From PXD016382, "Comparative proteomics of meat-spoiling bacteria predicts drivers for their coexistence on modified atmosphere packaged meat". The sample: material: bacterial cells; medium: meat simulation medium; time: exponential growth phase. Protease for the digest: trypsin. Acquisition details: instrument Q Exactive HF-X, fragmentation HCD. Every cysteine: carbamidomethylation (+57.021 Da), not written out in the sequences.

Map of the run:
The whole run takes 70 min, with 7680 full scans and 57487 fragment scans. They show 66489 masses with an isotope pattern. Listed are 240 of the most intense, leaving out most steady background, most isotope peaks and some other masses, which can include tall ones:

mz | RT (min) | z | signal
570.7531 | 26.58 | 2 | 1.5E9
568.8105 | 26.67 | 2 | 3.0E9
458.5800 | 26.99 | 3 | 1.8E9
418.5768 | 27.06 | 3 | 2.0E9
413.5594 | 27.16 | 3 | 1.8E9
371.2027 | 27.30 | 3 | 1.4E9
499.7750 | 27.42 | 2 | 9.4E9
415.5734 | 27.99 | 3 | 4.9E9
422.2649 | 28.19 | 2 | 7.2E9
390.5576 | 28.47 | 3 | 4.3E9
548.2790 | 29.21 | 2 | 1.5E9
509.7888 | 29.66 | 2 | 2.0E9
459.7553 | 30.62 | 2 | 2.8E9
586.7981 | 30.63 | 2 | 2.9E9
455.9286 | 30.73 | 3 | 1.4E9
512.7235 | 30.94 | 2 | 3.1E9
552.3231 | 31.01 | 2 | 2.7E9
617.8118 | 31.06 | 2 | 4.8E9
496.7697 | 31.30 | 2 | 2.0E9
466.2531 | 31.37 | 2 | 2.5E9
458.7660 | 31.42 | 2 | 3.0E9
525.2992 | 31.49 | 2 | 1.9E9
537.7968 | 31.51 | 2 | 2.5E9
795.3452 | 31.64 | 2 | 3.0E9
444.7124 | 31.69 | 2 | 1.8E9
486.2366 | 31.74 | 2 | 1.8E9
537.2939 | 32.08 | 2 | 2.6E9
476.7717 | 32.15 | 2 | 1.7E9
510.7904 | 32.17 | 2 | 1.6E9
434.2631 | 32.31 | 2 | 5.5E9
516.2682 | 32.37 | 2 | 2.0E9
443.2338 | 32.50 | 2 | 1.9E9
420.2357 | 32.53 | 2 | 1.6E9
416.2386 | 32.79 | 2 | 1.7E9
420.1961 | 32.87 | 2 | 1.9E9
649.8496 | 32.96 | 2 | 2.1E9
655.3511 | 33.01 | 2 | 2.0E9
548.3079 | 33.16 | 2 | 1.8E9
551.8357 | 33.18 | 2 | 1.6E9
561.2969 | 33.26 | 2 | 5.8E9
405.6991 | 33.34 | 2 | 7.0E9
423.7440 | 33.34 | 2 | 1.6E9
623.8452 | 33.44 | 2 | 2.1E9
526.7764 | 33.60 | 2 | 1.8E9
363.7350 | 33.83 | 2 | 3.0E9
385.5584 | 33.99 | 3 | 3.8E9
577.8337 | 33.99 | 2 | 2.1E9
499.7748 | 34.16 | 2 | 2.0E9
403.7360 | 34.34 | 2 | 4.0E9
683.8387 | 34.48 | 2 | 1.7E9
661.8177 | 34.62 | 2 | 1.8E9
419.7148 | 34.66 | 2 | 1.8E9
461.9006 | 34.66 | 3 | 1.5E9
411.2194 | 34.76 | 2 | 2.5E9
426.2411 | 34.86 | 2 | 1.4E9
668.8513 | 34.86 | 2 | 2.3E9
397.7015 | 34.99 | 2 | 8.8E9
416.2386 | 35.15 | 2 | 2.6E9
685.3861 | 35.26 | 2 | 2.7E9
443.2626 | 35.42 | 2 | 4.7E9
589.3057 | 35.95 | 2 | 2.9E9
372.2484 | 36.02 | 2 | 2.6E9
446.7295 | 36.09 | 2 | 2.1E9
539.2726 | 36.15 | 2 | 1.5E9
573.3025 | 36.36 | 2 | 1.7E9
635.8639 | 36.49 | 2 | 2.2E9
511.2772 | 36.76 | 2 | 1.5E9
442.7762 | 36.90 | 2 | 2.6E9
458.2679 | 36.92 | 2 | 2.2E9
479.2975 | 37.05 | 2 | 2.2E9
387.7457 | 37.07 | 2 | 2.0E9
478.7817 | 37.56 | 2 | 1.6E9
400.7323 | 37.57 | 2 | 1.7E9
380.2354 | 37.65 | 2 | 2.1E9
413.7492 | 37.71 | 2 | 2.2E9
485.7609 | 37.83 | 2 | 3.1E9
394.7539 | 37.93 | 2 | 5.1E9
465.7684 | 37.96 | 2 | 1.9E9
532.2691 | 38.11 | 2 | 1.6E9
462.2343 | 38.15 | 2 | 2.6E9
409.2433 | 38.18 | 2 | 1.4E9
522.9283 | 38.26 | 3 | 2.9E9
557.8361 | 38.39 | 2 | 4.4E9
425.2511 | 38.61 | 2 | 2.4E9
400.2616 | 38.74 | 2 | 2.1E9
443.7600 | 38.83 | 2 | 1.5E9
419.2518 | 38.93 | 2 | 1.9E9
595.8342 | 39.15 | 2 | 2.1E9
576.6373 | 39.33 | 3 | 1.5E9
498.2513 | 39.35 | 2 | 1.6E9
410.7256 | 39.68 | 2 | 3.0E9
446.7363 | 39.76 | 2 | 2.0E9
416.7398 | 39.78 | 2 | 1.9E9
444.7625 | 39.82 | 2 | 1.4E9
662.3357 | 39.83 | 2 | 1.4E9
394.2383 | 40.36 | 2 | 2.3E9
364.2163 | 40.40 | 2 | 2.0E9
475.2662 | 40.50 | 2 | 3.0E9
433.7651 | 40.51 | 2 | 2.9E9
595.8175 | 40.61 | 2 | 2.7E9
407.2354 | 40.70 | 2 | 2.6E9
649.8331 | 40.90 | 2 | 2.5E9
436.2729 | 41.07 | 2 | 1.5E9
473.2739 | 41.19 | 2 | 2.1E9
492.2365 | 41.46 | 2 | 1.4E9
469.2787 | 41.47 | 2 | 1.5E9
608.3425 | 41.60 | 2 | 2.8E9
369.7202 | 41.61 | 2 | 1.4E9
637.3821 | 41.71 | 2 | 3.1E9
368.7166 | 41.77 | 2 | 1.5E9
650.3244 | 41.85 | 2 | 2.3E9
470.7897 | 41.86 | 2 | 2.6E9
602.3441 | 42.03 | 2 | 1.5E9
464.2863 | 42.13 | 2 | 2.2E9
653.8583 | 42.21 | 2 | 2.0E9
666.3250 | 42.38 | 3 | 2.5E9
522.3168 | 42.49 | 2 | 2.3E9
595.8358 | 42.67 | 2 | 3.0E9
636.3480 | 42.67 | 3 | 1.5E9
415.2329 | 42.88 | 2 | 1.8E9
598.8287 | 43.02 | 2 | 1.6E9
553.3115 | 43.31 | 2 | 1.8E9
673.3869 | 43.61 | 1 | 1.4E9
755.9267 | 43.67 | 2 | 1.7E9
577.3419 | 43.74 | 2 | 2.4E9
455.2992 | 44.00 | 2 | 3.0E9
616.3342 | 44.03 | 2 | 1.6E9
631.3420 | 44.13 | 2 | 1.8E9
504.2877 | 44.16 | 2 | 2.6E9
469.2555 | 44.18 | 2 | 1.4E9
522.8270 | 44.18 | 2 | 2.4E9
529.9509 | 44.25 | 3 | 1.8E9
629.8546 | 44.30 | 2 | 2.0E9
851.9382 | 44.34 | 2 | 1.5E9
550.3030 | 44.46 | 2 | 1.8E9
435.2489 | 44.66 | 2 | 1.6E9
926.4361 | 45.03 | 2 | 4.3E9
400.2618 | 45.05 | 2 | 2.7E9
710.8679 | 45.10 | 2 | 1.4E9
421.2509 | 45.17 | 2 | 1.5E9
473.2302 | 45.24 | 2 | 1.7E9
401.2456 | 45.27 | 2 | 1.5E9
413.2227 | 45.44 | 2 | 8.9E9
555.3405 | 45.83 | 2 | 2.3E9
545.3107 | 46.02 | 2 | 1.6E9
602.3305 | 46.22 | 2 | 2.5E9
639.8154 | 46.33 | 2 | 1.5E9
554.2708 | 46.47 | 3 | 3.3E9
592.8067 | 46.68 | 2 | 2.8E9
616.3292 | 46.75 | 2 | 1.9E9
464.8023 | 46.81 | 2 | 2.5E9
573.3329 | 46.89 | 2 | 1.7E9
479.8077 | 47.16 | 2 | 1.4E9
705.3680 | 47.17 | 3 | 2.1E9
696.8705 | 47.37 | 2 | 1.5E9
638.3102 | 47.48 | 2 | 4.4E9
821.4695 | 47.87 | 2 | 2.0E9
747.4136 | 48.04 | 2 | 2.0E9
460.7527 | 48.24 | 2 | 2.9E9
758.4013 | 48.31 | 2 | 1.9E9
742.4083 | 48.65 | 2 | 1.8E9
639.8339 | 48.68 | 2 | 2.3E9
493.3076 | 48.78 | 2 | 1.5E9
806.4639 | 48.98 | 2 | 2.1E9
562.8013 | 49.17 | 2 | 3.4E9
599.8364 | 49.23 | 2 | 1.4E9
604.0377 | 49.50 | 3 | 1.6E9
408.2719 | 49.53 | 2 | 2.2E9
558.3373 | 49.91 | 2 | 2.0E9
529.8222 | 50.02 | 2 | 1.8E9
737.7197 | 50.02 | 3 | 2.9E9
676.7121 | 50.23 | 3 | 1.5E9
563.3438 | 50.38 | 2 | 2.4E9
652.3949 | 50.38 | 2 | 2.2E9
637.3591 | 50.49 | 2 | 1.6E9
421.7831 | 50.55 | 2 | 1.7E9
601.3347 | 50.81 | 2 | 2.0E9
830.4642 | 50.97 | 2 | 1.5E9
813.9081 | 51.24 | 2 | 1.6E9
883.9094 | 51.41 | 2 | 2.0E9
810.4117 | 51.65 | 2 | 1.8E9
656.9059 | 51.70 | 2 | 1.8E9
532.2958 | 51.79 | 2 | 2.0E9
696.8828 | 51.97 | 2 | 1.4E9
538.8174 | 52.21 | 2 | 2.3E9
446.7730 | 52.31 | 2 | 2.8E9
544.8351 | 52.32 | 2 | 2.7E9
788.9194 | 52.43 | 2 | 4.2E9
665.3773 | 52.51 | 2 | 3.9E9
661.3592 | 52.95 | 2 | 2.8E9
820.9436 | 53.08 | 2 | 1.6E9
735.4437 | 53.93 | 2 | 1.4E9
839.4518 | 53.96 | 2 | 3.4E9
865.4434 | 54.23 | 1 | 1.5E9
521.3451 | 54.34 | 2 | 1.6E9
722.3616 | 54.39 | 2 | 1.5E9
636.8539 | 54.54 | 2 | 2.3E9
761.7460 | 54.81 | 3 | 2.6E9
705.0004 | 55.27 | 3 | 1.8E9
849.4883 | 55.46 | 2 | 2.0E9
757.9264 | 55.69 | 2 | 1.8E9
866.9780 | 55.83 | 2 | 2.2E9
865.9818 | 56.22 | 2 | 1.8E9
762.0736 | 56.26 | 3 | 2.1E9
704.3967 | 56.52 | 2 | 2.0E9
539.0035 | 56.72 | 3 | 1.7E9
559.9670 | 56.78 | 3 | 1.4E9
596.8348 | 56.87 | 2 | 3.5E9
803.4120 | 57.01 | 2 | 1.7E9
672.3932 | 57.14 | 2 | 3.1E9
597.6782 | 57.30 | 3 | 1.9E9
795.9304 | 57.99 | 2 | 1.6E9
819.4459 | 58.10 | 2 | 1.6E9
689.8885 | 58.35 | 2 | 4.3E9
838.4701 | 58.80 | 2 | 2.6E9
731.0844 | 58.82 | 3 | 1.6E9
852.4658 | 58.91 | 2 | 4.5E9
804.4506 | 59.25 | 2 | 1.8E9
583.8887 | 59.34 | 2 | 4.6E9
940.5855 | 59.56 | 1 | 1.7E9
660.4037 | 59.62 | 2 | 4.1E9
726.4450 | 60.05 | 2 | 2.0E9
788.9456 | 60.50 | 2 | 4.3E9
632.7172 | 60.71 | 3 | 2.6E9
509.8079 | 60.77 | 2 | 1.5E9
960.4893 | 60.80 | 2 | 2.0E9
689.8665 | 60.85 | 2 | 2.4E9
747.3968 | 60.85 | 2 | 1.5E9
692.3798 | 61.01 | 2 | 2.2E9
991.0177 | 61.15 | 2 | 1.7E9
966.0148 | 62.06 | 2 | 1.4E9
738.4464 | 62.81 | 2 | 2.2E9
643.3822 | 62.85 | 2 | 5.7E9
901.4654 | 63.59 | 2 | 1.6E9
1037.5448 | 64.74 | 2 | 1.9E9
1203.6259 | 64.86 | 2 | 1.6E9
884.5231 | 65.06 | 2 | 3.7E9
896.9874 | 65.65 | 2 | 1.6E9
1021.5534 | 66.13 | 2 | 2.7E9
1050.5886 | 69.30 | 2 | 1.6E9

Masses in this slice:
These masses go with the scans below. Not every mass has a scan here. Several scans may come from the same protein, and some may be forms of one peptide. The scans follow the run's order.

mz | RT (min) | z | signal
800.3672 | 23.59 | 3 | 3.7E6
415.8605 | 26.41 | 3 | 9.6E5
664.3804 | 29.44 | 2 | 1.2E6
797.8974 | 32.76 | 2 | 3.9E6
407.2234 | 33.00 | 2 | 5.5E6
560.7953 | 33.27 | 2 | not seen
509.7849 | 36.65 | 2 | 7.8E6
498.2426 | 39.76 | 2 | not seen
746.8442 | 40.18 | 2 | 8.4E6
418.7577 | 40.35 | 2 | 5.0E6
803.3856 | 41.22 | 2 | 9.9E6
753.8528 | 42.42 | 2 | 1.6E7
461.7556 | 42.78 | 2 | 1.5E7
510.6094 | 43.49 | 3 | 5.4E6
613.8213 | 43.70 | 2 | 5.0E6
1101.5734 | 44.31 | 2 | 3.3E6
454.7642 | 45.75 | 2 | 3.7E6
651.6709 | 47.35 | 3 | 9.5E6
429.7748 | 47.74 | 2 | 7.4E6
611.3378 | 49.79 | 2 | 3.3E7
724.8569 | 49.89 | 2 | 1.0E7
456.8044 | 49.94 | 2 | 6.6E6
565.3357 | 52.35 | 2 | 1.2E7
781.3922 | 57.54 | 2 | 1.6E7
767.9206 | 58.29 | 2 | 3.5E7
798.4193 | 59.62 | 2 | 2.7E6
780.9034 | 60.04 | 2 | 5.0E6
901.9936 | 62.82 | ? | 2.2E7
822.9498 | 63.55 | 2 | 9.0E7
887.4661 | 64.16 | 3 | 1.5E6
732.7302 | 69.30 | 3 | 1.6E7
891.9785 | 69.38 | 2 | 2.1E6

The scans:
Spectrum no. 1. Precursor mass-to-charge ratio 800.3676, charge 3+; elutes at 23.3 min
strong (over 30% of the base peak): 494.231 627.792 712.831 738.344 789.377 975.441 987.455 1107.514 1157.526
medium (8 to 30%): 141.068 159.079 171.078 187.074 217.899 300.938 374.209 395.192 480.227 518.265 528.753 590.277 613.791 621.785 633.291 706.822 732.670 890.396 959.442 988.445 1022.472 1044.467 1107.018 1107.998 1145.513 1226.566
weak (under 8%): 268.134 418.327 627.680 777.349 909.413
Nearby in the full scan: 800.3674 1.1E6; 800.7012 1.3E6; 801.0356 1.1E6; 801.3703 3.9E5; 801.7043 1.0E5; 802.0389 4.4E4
Candidate: none found

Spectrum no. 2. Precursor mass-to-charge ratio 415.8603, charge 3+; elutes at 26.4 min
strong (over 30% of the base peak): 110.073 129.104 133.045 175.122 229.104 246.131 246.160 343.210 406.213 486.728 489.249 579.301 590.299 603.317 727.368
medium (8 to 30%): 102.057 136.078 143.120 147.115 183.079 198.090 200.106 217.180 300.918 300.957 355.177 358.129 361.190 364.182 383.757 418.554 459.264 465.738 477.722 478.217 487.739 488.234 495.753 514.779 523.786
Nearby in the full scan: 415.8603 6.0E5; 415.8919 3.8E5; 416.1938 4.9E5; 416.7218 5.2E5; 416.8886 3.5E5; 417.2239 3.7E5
Candidate: CLNMHTQDAR (99%)
From: Carboxymuconolactone decarboxylase family protein (ydfG, A0A1D2LRB8)
Peak identities:
110.073	imm. H
133.045	a1
175.122	y1
246.131	a2
246.160	y2
355.177	y6-H2O 2+
361.190	y3
364.182	y6 2+
477.722	y8-H2O 2+
478.217	y8-NH3 2+
486.728	y8 2+
489.249	y4
590.299	y5

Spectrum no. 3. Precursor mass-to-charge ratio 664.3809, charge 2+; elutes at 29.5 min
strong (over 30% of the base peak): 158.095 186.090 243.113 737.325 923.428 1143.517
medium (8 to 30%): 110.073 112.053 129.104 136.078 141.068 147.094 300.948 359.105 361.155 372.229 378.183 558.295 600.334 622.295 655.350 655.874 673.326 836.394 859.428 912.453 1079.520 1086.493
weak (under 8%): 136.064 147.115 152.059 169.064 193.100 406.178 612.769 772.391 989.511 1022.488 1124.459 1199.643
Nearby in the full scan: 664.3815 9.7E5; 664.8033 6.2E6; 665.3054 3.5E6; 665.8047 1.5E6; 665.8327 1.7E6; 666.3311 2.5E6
Candidate: KPLSNQVEVTGR (60%)
From: N-acetyltransferase domain-containing protein (BTBSAS_20130, A0A2X0R2E7), if the peptide is right
Peak identities:
158.095	y1-NH3
600.334	y11 2+
989.511	y9
1199.643	y11

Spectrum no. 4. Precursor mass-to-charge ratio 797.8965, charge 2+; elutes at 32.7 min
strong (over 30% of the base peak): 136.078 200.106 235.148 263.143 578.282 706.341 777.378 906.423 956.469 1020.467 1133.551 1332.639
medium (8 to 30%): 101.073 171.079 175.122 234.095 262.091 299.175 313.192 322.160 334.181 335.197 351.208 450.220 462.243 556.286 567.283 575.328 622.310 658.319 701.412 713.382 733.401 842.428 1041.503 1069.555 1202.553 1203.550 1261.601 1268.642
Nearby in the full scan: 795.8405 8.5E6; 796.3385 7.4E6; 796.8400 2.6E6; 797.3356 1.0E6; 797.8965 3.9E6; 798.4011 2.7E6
Candidate: YVAQLNEAQQQM[Oxidation]R (99%)
From: DNA-directed DNA polymerase (dnaX, A0A2X0R161)
Peak identities:
101.073	imm. Q
136.078	imm. Y
175.122	y1
200.106	internal AQ
235.148	a2
263.143	b2
299.175	internal VAQ
313.192	internal AQL
322.160	y2
334.181	b3
450.220	y3
462.243	b4
567.283	y9 2+
575.328	b5
578.282	y4
622.310	y10-H2O 2+
658.319	y11-NH3 2+
706.341	y5
713.382	y6-CH4SO
777.378	y6
842.428	y7-CH4SO
906.423	y7
956.469	y8-CH4SO
1020.467	y8
1069.555	y9-CH4SO
1133.551	y9

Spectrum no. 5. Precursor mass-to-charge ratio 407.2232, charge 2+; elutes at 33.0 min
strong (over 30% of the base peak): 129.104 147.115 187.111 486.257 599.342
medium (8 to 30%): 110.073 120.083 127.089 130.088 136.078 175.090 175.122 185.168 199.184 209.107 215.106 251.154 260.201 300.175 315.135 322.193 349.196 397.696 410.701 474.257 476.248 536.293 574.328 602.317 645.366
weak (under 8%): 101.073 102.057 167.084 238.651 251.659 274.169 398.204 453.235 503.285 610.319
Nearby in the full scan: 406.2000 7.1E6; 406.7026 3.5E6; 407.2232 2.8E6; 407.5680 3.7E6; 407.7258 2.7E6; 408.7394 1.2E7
Candidate: DVLHAMK (99%)
From: Transcriptional regulator ZurR (zur, A0A1D2K7K0)
Peak identities:
110.073	imm. H
129.104	y1-H2O
130.088	y1-NH3
147.115	y1
187.111	a2
209.107	internal HA
215.106	b2
251.154	internal LH
300.175	y5 2+
322.193	internal LHA
349.196	y3
453.235	internal LHAM
486.257	y4
536.293	b5
599.342	y5

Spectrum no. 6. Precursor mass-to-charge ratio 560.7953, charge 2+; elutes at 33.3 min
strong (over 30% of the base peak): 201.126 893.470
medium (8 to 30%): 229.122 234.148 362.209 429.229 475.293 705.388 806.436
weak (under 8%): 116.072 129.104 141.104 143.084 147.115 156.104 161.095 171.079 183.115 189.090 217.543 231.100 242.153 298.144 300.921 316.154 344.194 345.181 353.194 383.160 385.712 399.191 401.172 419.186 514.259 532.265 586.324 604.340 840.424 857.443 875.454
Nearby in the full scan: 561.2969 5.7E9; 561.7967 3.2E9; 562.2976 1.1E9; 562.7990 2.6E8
Candidate: unknown

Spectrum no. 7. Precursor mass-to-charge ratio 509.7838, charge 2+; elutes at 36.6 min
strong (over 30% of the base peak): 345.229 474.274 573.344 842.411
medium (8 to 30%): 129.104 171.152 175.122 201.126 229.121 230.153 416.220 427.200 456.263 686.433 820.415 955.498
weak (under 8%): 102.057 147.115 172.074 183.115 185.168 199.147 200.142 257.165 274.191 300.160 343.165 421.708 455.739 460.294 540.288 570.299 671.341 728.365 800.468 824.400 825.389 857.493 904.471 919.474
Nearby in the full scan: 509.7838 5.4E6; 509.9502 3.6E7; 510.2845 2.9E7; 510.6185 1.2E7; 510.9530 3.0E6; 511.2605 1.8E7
Candidate: VVGDVLSDSK (90%)
From: Amino acid ABC transporter substrate-binding protein (tcyK, A0A1D2LNT2)
Peak identities:
147.115	y1
171.152	a2
199.147	b2
820.415	y8
919.474	y9

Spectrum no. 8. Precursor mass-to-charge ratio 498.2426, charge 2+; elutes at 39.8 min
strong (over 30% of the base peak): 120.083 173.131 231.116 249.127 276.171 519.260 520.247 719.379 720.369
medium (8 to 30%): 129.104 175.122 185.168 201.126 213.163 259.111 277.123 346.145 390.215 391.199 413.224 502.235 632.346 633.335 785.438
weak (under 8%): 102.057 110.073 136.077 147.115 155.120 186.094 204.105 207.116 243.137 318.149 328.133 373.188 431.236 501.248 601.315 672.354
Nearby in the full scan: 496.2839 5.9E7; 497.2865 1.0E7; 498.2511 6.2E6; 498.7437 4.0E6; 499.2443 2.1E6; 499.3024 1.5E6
Candidate: no confident match

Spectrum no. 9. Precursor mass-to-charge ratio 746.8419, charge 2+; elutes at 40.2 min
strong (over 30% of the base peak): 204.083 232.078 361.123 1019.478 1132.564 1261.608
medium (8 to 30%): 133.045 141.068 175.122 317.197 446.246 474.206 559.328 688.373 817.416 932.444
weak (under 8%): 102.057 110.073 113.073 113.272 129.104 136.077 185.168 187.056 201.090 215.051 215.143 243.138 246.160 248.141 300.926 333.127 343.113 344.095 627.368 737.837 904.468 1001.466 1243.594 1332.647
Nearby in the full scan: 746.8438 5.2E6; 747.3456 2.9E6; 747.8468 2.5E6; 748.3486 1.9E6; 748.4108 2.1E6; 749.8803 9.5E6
Candidate: CAELSDEELEAAR (99%)
From: 3-methyl-adenine DNA glycosylase I, constitutive (tag, A0A1D2K642)
Peak identities:
102.057	imm. E
133.045	a1
175.122	y1
201.090	internal AE
204.083	a2
215.143	internal EL-CO
232.078	b2
243.138	internal EL
246.160	y2
317.197	y3
333.127	a3
343.113	b3-H2O
361.123	b3
446.246	y4
474.206	b4
559.328	y5
688.373	y6
737.837	parent-H2O 2+
817.416	y7
932.444	y8
1001.466	y9-H2O
1019.478	y9
1132.564	y10
1243.594	y11-H2O
1261.608	y11
1332.647	y12

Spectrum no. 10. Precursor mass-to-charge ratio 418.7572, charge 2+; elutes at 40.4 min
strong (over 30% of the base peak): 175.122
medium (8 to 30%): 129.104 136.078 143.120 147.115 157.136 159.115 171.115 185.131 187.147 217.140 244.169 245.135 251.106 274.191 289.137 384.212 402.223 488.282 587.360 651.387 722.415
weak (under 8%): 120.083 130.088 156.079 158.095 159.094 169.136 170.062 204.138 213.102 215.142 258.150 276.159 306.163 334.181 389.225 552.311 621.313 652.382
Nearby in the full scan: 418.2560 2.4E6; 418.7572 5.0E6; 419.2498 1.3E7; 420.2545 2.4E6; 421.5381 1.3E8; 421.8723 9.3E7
Candidate: no peptide assigned

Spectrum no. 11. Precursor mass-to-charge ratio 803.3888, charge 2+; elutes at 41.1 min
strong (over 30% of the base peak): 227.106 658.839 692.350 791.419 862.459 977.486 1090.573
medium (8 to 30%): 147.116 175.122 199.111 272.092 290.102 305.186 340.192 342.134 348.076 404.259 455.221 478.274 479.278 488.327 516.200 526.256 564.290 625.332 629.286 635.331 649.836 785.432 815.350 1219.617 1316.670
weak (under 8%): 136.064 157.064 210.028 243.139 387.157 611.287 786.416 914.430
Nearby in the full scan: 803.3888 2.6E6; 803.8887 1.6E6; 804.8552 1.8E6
Candidate: SSDPEIDAVGACVGTK (99%)
From: Transcription termination/antitermination protein NusA (nusA, A0A1D2LU93)
Peak identities:
147.116	y1
157.064	b2-H2O
199.111	internal PE-CO
227.106	internal PE
243.139	internal EI
272.092	b3-H2O
290.102	b3
305.186	y3
340.192	internal PEI
342.134	internal DPE
387.157	b4
404.259	y4
455.221	internal DPEI
516.200	b5
526.256	internal PEIDA
564.290	y5
625.332	internal PEIDAV
629.286	b6
635.331	y6
649.836	y13-H2O 2+
658.839	y13 2+
692.350	y7
791.419	y8
815.350	b8
862.459	y9
914.430	b9
977.486	y10
1090.573	y11
1219.617	y12
1316.670	y13

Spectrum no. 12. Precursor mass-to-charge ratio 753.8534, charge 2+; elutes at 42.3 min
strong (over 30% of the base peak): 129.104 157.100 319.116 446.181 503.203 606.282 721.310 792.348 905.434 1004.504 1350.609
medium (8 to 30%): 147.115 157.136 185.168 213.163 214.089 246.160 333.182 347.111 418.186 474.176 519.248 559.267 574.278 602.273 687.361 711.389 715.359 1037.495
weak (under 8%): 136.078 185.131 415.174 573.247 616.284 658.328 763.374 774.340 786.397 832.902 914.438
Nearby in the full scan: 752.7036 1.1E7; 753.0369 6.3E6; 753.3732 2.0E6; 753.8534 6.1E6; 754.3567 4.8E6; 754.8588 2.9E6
Candidate: no peptide assigned

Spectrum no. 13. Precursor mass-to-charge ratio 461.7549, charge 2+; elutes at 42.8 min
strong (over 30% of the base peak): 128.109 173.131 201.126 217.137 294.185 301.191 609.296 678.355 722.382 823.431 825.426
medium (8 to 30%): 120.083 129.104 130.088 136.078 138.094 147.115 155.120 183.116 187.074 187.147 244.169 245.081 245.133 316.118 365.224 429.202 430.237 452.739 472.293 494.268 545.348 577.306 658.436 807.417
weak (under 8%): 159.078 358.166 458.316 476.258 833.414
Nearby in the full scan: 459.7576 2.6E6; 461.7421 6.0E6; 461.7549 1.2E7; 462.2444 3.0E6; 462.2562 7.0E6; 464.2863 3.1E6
Candidate: VTIDEAFK (99%)
From: DNA-directed DNA polymerase (dnaX, A0A2X0R161)
Peak identities:
120.083	imm. F
129.104	y1-H2O
130.088	y1-NH3
147.115	y1
173.131	a2
183.116	b2-H2O
201.126	b2
245.081	internal DE
294.185	y2
316.118	internal DEA
358.166	internal IDE
365.224	y3
429.202	internal IDEA
476.258	y4-H2O
494.268	y4
609.296	y5
722.382	y6
823.431	y7

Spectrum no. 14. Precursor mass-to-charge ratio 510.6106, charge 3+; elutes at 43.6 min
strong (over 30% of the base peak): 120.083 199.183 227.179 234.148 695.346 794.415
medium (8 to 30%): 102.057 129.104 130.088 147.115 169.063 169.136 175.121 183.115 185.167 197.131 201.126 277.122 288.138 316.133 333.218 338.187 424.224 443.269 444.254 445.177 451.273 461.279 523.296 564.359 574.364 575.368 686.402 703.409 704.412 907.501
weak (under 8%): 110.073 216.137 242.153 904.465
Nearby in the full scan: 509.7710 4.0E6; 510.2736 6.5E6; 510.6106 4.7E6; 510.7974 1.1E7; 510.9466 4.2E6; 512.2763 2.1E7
Candidate: EVAEHVETALIYR (90%)
From: DNA-directed DNA polymerase (dnaX, A0A2X0R161)
Peak identities:
102.057	a1
110.073	imm. H
175.121	y1
201.126	a2
338.187	y2
451.273	y3
564.359	y4

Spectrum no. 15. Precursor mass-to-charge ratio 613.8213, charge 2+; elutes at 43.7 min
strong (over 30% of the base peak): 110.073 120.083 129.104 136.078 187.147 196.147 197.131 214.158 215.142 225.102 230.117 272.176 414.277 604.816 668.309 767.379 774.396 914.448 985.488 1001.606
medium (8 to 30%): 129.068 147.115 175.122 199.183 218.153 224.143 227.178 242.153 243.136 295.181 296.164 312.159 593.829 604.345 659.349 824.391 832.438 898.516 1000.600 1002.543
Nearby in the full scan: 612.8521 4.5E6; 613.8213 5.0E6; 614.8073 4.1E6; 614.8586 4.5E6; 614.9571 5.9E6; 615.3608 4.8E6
Candidate: QIAFVSENYR (99%)
From: Thiol reductant ABC exporter subunit CydD (cydD, A0A1D2KGK7)
Peak identities:
120.083	imm. F
136.078	imm. Y
175.122	y1
214.158	a2
224.143	b2-H2O
242.153	b2
295.181	b3-H2O
296.164	b3-NH3
604.816	parent-H2O 2+
668.309	y5
767.379	y6
914.448	y7
985.488	y8

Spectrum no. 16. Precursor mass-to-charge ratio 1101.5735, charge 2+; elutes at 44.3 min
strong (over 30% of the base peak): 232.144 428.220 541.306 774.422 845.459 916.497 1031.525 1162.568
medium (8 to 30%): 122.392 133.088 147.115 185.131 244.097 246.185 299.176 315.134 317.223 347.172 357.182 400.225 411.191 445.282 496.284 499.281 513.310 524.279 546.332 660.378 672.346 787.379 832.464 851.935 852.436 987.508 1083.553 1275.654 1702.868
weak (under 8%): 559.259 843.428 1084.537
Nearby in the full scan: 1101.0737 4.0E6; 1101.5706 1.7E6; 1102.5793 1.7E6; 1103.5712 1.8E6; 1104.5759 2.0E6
Candidate: none found

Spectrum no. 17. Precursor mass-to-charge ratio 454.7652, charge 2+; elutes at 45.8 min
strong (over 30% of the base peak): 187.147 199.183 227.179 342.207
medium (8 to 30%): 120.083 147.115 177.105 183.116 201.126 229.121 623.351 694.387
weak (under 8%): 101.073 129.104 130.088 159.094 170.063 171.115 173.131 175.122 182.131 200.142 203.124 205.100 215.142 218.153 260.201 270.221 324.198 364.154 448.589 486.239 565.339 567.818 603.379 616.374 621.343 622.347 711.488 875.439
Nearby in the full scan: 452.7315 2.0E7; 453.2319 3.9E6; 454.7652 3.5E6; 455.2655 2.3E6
Candidate: TIESFLAK (98%)
From: PIN/TRAM domain-containing protein (BTBSAS_270005, A0A1D2JVE8)
Peak identities:
120.083	imm. F
129.104	y1-H2O
130.088	y1-NH3
147.115	y1
187.147	a2
200.142	y2-H2O
201.126	y2-NH3
215.142	b2
218.153	y2
364.154	internal ESF
565.339	y5
694.387	y6

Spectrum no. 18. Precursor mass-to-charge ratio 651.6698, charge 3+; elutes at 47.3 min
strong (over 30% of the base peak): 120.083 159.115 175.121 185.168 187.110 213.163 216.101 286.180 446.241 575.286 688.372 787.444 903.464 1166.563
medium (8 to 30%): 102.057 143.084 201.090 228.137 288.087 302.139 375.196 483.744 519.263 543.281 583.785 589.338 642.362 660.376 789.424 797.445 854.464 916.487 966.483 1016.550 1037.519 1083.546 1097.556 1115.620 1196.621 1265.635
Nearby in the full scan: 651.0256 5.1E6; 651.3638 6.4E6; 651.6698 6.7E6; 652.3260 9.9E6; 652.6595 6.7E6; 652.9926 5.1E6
Candidate: FYRPTATEAEVIEAAER (99%)
From: Thiol reductant ABC exporter subunit CydD (cydD, A0A1D2KGK7)
Peak identities:
102.057	imm. E
120.083	imm. F
143.084	internal AA
175.121	y1
185.168	internal VI-CO
201.090	internal EA
213.163	internal VI
302.139	internal ATE
446.241	y4
483.744	b8 2+
519.263	b9 2+
575.286	y5
583.785	b10 2+
688.372	y6
787.444	y7
903.464	y16 2+
916.487	y8
966.483	b8
1037.519	b9
1166.563	b10
1265.635	b11

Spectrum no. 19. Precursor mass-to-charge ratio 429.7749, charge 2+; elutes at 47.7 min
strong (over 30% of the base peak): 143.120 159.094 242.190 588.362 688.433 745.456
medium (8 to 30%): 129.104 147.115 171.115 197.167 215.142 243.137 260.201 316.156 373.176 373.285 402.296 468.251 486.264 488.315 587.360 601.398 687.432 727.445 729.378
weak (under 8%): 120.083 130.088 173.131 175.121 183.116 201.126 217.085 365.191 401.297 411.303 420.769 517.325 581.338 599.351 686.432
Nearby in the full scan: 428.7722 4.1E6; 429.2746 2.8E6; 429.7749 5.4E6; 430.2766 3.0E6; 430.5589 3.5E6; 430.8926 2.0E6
Candidate: LGSIDLIK (99%)
From: LysR family transcriptional regulator (BTBSAS_80106, A0A1D2LWC2)
Peak identities:
129.104	y1-H2O
130.088	y1-NH3
143.120	a2
147.115	y1
171.115	b2
173.131	internal SI-CO
183.116	internal SI-H2O
201.126	internal SI
242.190	y2-H2O
260.201	y2
316.156	internal SID
373.176	internal GSID
373.285	y3
420.769	parent-H2O 2+
468.251	b5-H2O
486.264	b5
488.315	y4
581.338	b6-H2O
599.351	b6
601.398	y5
688.433	y6
727.445	y7-H2O
745.456	y7

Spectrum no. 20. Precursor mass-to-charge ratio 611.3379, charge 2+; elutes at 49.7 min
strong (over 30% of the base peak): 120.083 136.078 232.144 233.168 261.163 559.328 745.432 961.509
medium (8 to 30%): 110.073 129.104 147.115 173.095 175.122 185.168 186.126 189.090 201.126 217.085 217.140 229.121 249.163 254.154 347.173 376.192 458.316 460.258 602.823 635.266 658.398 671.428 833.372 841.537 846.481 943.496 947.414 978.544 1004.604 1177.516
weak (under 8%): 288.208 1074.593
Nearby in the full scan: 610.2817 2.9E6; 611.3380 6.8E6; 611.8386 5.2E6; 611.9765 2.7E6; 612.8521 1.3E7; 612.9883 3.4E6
Candidate: FLDTSVVIDGR (99%)
From: PIN/TRAM domain-containing protein (BTBSAS_270005, A0A1D2JVE8)
Peak identities:
120.083	imm. F
175.122	y1
189.090	internal TS
201.126	internal LD-CO
217.085	internal DT
229.121	internal LD
232.144	y2
233.168	a2
261.163	b2
347.173	y3
376.192	b3
460.258	y4
559.328	y5
602.823	parent-NH3 2+
658.398	y6
745.432	y7
846.481	y8
943.496	y9-H2O
961.509	y9
1074.593	y10

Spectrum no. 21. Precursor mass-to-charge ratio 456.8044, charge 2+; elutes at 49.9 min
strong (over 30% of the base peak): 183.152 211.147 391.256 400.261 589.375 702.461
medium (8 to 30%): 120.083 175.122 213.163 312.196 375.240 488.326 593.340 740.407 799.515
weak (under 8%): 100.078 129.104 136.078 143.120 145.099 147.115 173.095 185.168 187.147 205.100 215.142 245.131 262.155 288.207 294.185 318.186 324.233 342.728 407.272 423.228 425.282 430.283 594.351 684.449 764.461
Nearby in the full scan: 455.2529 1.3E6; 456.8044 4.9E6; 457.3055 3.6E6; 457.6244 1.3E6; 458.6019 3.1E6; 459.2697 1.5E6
Candidate: LPLTIISR (99%)
From: DNA-directed DNA polymerase (dnaX, A0A2X0R161)
Peak identities:
175.122	y1
183.152	a2
187.147	internal LT-CO
211.147	b2
215.142	internal LT
245.131	y2-NH3
262.155	y2
294.185	internal PLT-H2O
312.196	internal PLT
324.233	b3
342.728	y6-H2O 2+
375.240	y3
391.256	y7-H2O 2+
400.261	y7 2+
407.272	b4-H2O
425.282	b4
488.326	y4
589.375	y5
684.449	y6-H2O
702.461	y6
799.515	y7

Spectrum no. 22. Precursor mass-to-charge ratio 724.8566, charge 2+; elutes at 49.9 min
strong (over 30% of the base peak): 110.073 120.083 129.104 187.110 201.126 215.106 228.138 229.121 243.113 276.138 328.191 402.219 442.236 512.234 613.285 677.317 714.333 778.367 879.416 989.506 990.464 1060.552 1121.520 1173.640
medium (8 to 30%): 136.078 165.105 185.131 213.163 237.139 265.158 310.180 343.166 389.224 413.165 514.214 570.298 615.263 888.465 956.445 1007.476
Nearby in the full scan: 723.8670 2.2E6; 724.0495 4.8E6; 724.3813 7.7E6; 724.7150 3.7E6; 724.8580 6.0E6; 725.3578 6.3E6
Candidate: VDINQTTGSMHVF (99%)
From: Transcription termination/antitermination protein NusA (nusA, A0A1D2LU93)
Peak identities:
110.073	imm. H
120.083	imm. F
187.110	a2
201.126	internal DI-CO
215.106	b2
228.138	internal IN
229.121	internal DI
237.139	internal HV
243.113	internal NQ
265.158	y2
310.180	b3-H2O
328.191	b3
343.166	internal DIN
402.219	y3
413.165	internal GSMH
442.236	b4
570.298	b5
677.317	y6
778.367	y7
879.416	y8
1007.476	y9
1121.520	y10

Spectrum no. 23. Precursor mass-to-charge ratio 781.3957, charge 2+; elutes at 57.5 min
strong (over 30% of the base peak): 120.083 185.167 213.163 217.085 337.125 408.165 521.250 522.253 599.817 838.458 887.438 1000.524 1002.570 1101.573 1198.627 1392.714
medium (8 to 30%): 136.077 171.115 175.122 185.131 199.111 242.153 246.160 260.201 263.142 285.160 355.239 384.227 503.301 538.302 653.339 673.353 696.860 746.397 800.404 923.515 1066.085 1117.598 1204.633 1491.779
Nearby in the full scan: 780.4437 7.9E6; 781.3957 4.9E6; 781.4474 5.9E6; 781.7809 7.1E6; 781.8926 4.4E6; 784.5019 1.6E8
Candidate: TDFPTLSFDTVYR (99%)
From: Transcriptional regulator ZurR (zur, A0A1D2K7K0)
Peak identities:
120.083	imm. F
136.077	imm. Y
175.122	y1
217.085	b2
538.302	y4
599.817	y10 2+
653.339	y5
673.353	y11 2+
800.404	y6
887.438	y7
1000.524	y8
1101.573	y9
1198.627	y10
Another precursor seems to contribute: VLNGLGIAIVSTSEGVITDKEAR/3 at m/z 781.45, with b2 213.163, y2 246.160, b4 384.227, y4 503.301, y10 1117.598, y11 1204.633, y13 1392.714, y14 1491.779

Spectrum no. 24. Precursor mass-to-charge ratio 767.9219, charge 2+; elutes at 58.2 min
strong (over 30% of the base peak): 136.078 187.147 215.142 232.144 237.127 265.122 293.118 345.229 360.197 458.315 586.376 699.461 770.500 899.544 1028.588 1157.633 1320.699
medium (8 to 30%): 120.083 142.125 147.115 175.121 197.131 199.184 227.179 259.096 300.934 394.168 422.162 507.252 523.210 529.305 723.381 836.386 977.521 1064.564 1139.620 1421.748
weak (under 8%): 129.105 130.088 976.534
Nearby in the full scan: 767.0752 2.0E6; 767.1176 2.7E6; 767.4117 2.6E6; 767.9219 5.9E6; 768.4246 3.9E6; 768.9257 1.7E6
Candidate: ITYEEEALQIIGR (99%)
From: DNA-directed DNA polymerase (dnaX, A0A2X0R161)
Peak identities:
136.078	imm. Y
175.121	y1
187.147	a2
197.131	b2-H2O
199.184	internal II-CO
215.142	b2
227.179	internal II
232.144	y2
237.127	internal TY-CO
259.096	internal EE
265.122	internal TY
293.118	internal YE
345.229	y3
360.197	b3-H2O
394.168	internal TYE
422.162	internal YEE
458.315	y4
507.252	b4
523.210	internal TYEE
586.376	y5
699.461	y6
770.500	y7
836.386	b7
899.544	y8
1028.588	y9
1139.620	y10-H2O
1157.633	y10
1320.699	y11
1421.748	y12

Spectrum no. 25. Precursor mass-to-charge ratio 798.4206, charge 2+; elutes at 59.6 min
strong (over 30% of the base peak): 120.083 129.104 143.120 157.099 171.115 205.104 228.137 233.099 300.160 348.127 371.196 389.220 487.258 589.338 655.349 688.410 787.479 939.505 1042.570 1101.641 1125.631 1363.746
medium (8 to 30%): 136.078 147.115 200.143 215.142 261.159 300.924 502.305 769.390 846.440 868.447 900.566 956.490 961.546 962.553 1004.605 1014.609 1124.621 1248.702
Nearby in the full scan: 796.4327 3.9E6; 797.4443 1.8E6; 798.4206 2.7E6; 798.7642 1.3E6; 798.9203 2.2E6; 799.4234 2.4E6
Candidate: TMDFSNLVVSLGANK (99%)
From: Amino acid ABC transporter substrate-binding protein (tcyK, A0A1D2LNT2)
Peak identities:
120.083	imm. F
129.104	y1-H2O
143.120	internal LG-CO
147.115	y1
171.115	internal LG
200.143	internal NL-CO
205.104	a2
228.137	internal NL
233.099	b2
261.159	y2
348.127	b3
389.220	y4
502.305	y5
589.338	y6
688.410	y7
787.479	y8
900.566	y9
1014.609	y10
1101.641	y11
1248.702	y12
1363.746	y13

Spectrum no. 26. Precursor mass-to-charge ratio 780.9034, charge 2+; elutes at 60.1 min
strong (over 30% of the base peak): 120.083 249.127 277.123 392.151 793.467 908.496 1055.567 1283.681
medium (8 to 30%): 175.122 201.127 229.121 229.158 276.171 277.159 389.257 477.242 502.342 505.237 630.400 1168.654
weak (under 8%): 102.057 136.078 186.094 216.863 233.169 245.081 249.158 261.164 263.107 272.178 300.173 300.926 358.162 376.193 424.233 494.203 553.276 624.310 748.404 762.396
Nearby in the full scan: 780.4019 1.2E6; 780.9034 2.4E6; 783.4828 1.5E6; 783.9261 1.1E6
Candidate: FEDLFDYQLITR as its M+1 isotope (99%)
From: LysR family transcriptional regulator (BTBSAS_80106, A0A1D2LWC2)
Peak identities:
102.057	imm. E
120.083	imm. F
136.078	imm. Y
175.122	y1
201.127	internal DL-CO
229.121	internal DL
233.169	internal LF-CO
245.081	internal ED
249.127	a2
261.164	internal LF
263.107	internal FD
276.171	y2
277.123	b2
376.193	internal DLF
389.257	y3
392.151	b3
477.242	a4
502.342	y4
505.237	b4
630.400	y5
793.467	y6
908.496	y7
1055.567	y8
1168.654	y9
1283.681	y10

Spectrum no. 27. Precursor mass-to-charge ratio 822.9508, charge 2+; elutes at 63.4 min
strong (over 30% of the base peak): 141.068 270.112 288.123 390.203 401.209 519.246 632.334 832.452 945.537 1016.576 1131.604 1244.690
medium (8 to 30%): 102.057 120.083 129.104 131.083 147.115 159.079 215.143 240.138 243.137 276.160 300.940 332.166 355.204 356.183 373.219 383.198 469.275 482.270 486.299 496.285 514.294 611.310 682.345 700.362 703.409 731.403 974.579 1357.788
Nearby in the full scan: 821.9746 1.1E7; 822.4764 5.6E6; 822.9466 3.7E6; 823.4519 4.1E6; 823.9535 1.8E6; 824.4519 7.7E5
Candidate: GTELLDALTVLENEK (99%)
From: Transcription termination/antitermination protein NusA (nusA, A0A1D2LU93)
Peak identities:
102.057	imm. E
129.104	y1-H2O
131.083	a2
141.068	b2-H2O
147.115	y1
159.079	b2
215.143	internal LT
243.137	internal EL
270.112	b3-H2O
276.160	y2
288.123	b3
383.198	b4-H2O
390.203	y3
401.209	b4
486.299	a5
496.285	b5-H2O
514.294	b5
519.246	y4
611.310	b6-H2O
632.334	y5
682.345	b7-H2O
700.362	b7
731.403	y6
832.452	y7
945.537	y8
1016.576	y9
1131.604	y10
1244.690	y11
1357.788	y12

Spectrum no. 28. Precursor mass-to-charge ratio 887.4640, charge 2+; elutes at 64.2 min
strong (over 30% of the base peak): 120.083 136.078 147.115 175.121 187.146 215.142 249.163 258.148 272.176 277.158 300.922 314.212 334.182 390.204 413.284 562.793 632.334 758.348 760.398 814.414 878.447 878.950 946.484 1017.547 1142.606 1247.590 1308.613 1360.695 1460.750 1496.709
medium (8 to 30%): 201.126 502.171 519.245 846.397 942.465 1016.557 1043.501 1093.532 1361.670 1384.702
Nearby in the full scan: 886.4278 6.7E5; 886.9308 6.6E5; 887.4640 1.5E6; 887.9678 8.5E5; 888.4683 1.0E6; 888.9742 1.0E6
Candidate: M[Oxidation]GTELLD[Dehydrated]ALTVLENEK (20%) or M[Oxidation]GTE[Dehydrated]LLDALTVLENEK (10%) or M[Oxidation]GT[Dehydrated]ELLDALTVLENEK (10%)
These differ only in where the modification sits.
From: Transcription termination/antitermination protein NusA (nusA, A0A1D2LU93), if the peptide is right
Peak identities, assuming the first:
147.115	y1
258.148	y2-H2O
314.212	internal LTV
390.204	y3
519.245	y4
632.334	y5
758.348	b7
878.447	parent-H2O 2+
878.950	parent-NH3 2+
942.465	b9
1016.557	y9
1043.501	b10
1142.606	b11
1384.702	b13

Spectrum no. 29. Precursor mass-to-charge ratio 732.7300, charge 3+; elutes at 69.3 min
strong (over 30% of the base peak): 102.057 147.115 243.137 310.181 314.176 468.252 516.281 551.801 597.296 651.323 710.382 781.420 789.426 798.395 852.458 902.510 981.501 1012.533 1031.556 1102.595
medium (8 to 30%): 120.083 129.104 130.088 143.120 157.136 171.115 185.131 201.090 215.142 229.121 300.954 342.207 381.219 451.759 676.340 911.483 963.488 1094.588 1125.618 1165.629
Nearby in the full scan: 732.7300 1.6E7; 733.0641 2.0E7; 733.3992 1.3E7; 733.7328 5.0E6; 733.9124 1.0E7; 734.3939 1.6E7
Candidate: GIDKDFIIEALEAALESAYK (99%)
From: Transcription termination/antitermination protein NusA (nusA, A0A1D2LU93)
Peak identities:
102.057	imm. E
120.083	imm. F
129.104	y1-H2O
130.088	y1-NH3
143.120	a2
147.115	y1
157.136	internal AL-CO
171.115	b2
185.131	internal AL
201.090	internal EA
215.142	internal IE-CO
229.121	internal ID
243.137	internal IE
310.181	y2
314.176	internal IEA
381.219	y3
451.759	b8 2+
468.252	y4
516.281	b9 2+
551.801	b10 2+
597.296	y5
676.340	b6
710.382	y6
781.420	y7
789.426	b7
852.458	y8
902.510	b8
963.488	y9-H2O
981.501	y9
1031.556	b9
1094.588	y10
1102.595	b10
1165.629	y11

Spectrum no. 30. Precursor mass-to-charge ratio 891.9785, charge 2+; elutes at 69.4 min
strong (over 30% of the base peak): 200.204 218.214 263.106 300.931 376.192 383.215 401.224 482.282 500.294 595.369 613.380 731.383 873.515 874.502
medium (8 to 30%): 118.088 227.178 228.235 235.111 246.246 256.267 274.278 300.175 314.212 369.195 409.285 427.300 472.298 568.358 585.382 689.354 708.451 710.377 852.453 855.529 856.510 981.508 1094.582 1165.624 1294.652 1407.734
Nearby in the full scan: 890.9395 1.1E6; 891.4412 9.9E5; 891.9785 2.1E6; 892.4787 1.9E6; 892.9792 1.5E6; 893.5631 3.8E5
Compared with scan 29, this peptide measures about 413.23 Da lighter. The peaks in common include that scan's y6, y8, y9, y10 and y11. Moved by the same mass: scan 29's b6 to 263.106 (b2 here), b7 to 376.192 (b3 here), b10 to 689.354 (b6 here).
Candidate: DFIIEALEAALESAYK (99%)
From: Transcription termination/antitermination protein NusA (nusA, A0A1D2LU93)
Peak identities:
235.111	a2
263.106	b2
376.192	b3
689.354	b6
710.377	y6
852.453	y8
981.508	y9
1094.582	y10
1165.624	y11
1294.652	y12
1407.734	y13

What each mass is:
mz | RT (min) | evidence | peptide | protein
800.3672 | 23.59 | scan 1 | unknown | -
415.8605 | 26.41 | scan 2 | CLNMHTQDAR | ydfG
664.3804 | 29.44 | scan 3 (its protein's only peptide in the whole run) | KPLSNQVEVTGR (uncertain) | N-acetyltransferase domain-containing protein (A0A2X0R2E7), if the peptide is right (rests on one peptide)
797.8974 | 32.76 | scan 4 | YVAQLNEAQQQM[Oxidation]R | dnaX
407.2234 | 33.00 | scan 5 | DVLHAMK | zur
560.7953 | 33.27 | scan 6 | unknown | -
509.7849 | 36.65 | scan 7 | VVGDVLSDSK | tcyK
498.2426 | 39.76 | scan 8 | unknown | -
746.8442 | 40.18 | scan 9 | CAELSDEELEAAR | tag
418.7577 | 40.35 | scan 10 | unknown | -
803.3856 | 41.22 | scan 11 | SSDPEIDAVGACVGTK | nusA
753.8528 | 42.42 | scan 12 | unknown | -
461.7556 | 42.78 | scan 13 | VTIDEAFK | dnaX
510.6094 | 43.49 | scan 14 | EVAEHVETALIYR | dnaX
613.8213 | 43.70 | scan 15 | QIAFVSENYR | cydD
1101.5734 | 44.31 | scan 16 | unknown | -
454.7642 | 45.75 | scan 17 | TIESFLAK | PIN/TRAM domain-containing protein (A0A1D2JVE8)
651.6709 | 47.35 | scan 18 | FYRPTATEAEVIEAAER | cydD
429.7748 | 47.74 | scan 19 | LGSIDLIK | LysR family transcriptional regulator (A0A1D2LWC2)
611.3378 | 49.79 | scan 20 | FLDTSVVIDGR | PIN/TRAM domain-containing protein (A0A1D2JVE8)
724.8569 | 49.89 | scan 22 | VDINQTTGSMHVF | nusA
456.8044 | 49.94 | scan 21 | LPLTIISR | dnaX
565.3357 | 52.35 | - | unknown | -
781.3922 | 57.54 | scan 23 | TDFPTLSFDTVYR | zur
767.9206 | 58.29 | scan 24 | ITYEEEALQIIGR | dnaX
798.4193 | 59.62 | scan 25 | TMDFSNLVVSLGANK | tcyK
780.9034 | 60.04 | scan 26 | FEDLFDYQLITR as its M+1 isotope | LysR family transcriptional regulator (A0A1D2LWC2)
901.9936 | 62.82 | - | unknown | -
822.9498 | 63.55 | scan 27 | GTELLDALTVLENEK | nusA
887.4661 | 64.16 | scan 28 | M[Oxidation]GTELLD[Dehydrated]ALTVLENEK (only a guess) | nusA, if the peptide is right
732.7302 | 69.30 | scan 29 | GIDKDFIIEALEAALESAYK | nusA
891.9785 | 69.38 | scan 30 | DFIIEALEAALESAYK | nusA

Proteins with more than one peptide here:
- Scans 4, 13, 14, 21 and 24: 5 peptides of DNA-directed DNA polymerase (dnaX, A0A2X0R161). These scans cover residues 164-171, 198-210 and 310-343 of its 595 residues.
- Scans 5 and 23: 2 peptides of Transcriptional regulator ZurR (zur, A0A1D2K7K0). These scans cover residues 41-60 of its 139 residues.
- Scans 7 and 25: 2 peptides of Amino acid ABC transporter substrate-binding protein (tcyK, A0A1D2LNT2). These scans cover residues 80-94 and 213-222 of its 270 residues.
- Scans 11, 22, 27, 29 and 30: 5 peptides of Transcription termination/antitermination protein NusA (nusA, A0A1D2LU93). These scans cover residues 2-36, 47-59 and 239-254 of its 397 residues. Scan 28 may belong here too.
- Scans 15 and 18: 2 peptides of Thiol reductant ABC exporter subunit CydD (cydD, A0A1D2KGK7). These scans cover residues 217-226 and 428-444 of its 570 residues.
- Scans 17 and 20: 2 peptides of PIN/TRAM domain-containing protein (BTBSAS_270005, A0A1D2JVE8). These scans cover residues 69-76 and 168-178 of its 360 residues.
- Scans 19 and 26: 2 peptides of LysR family transcriptional regulator (BTBSAS_80106, A0A1D2LWC2). These scans cover residues 179-190 and 220-227 of its 289 residues.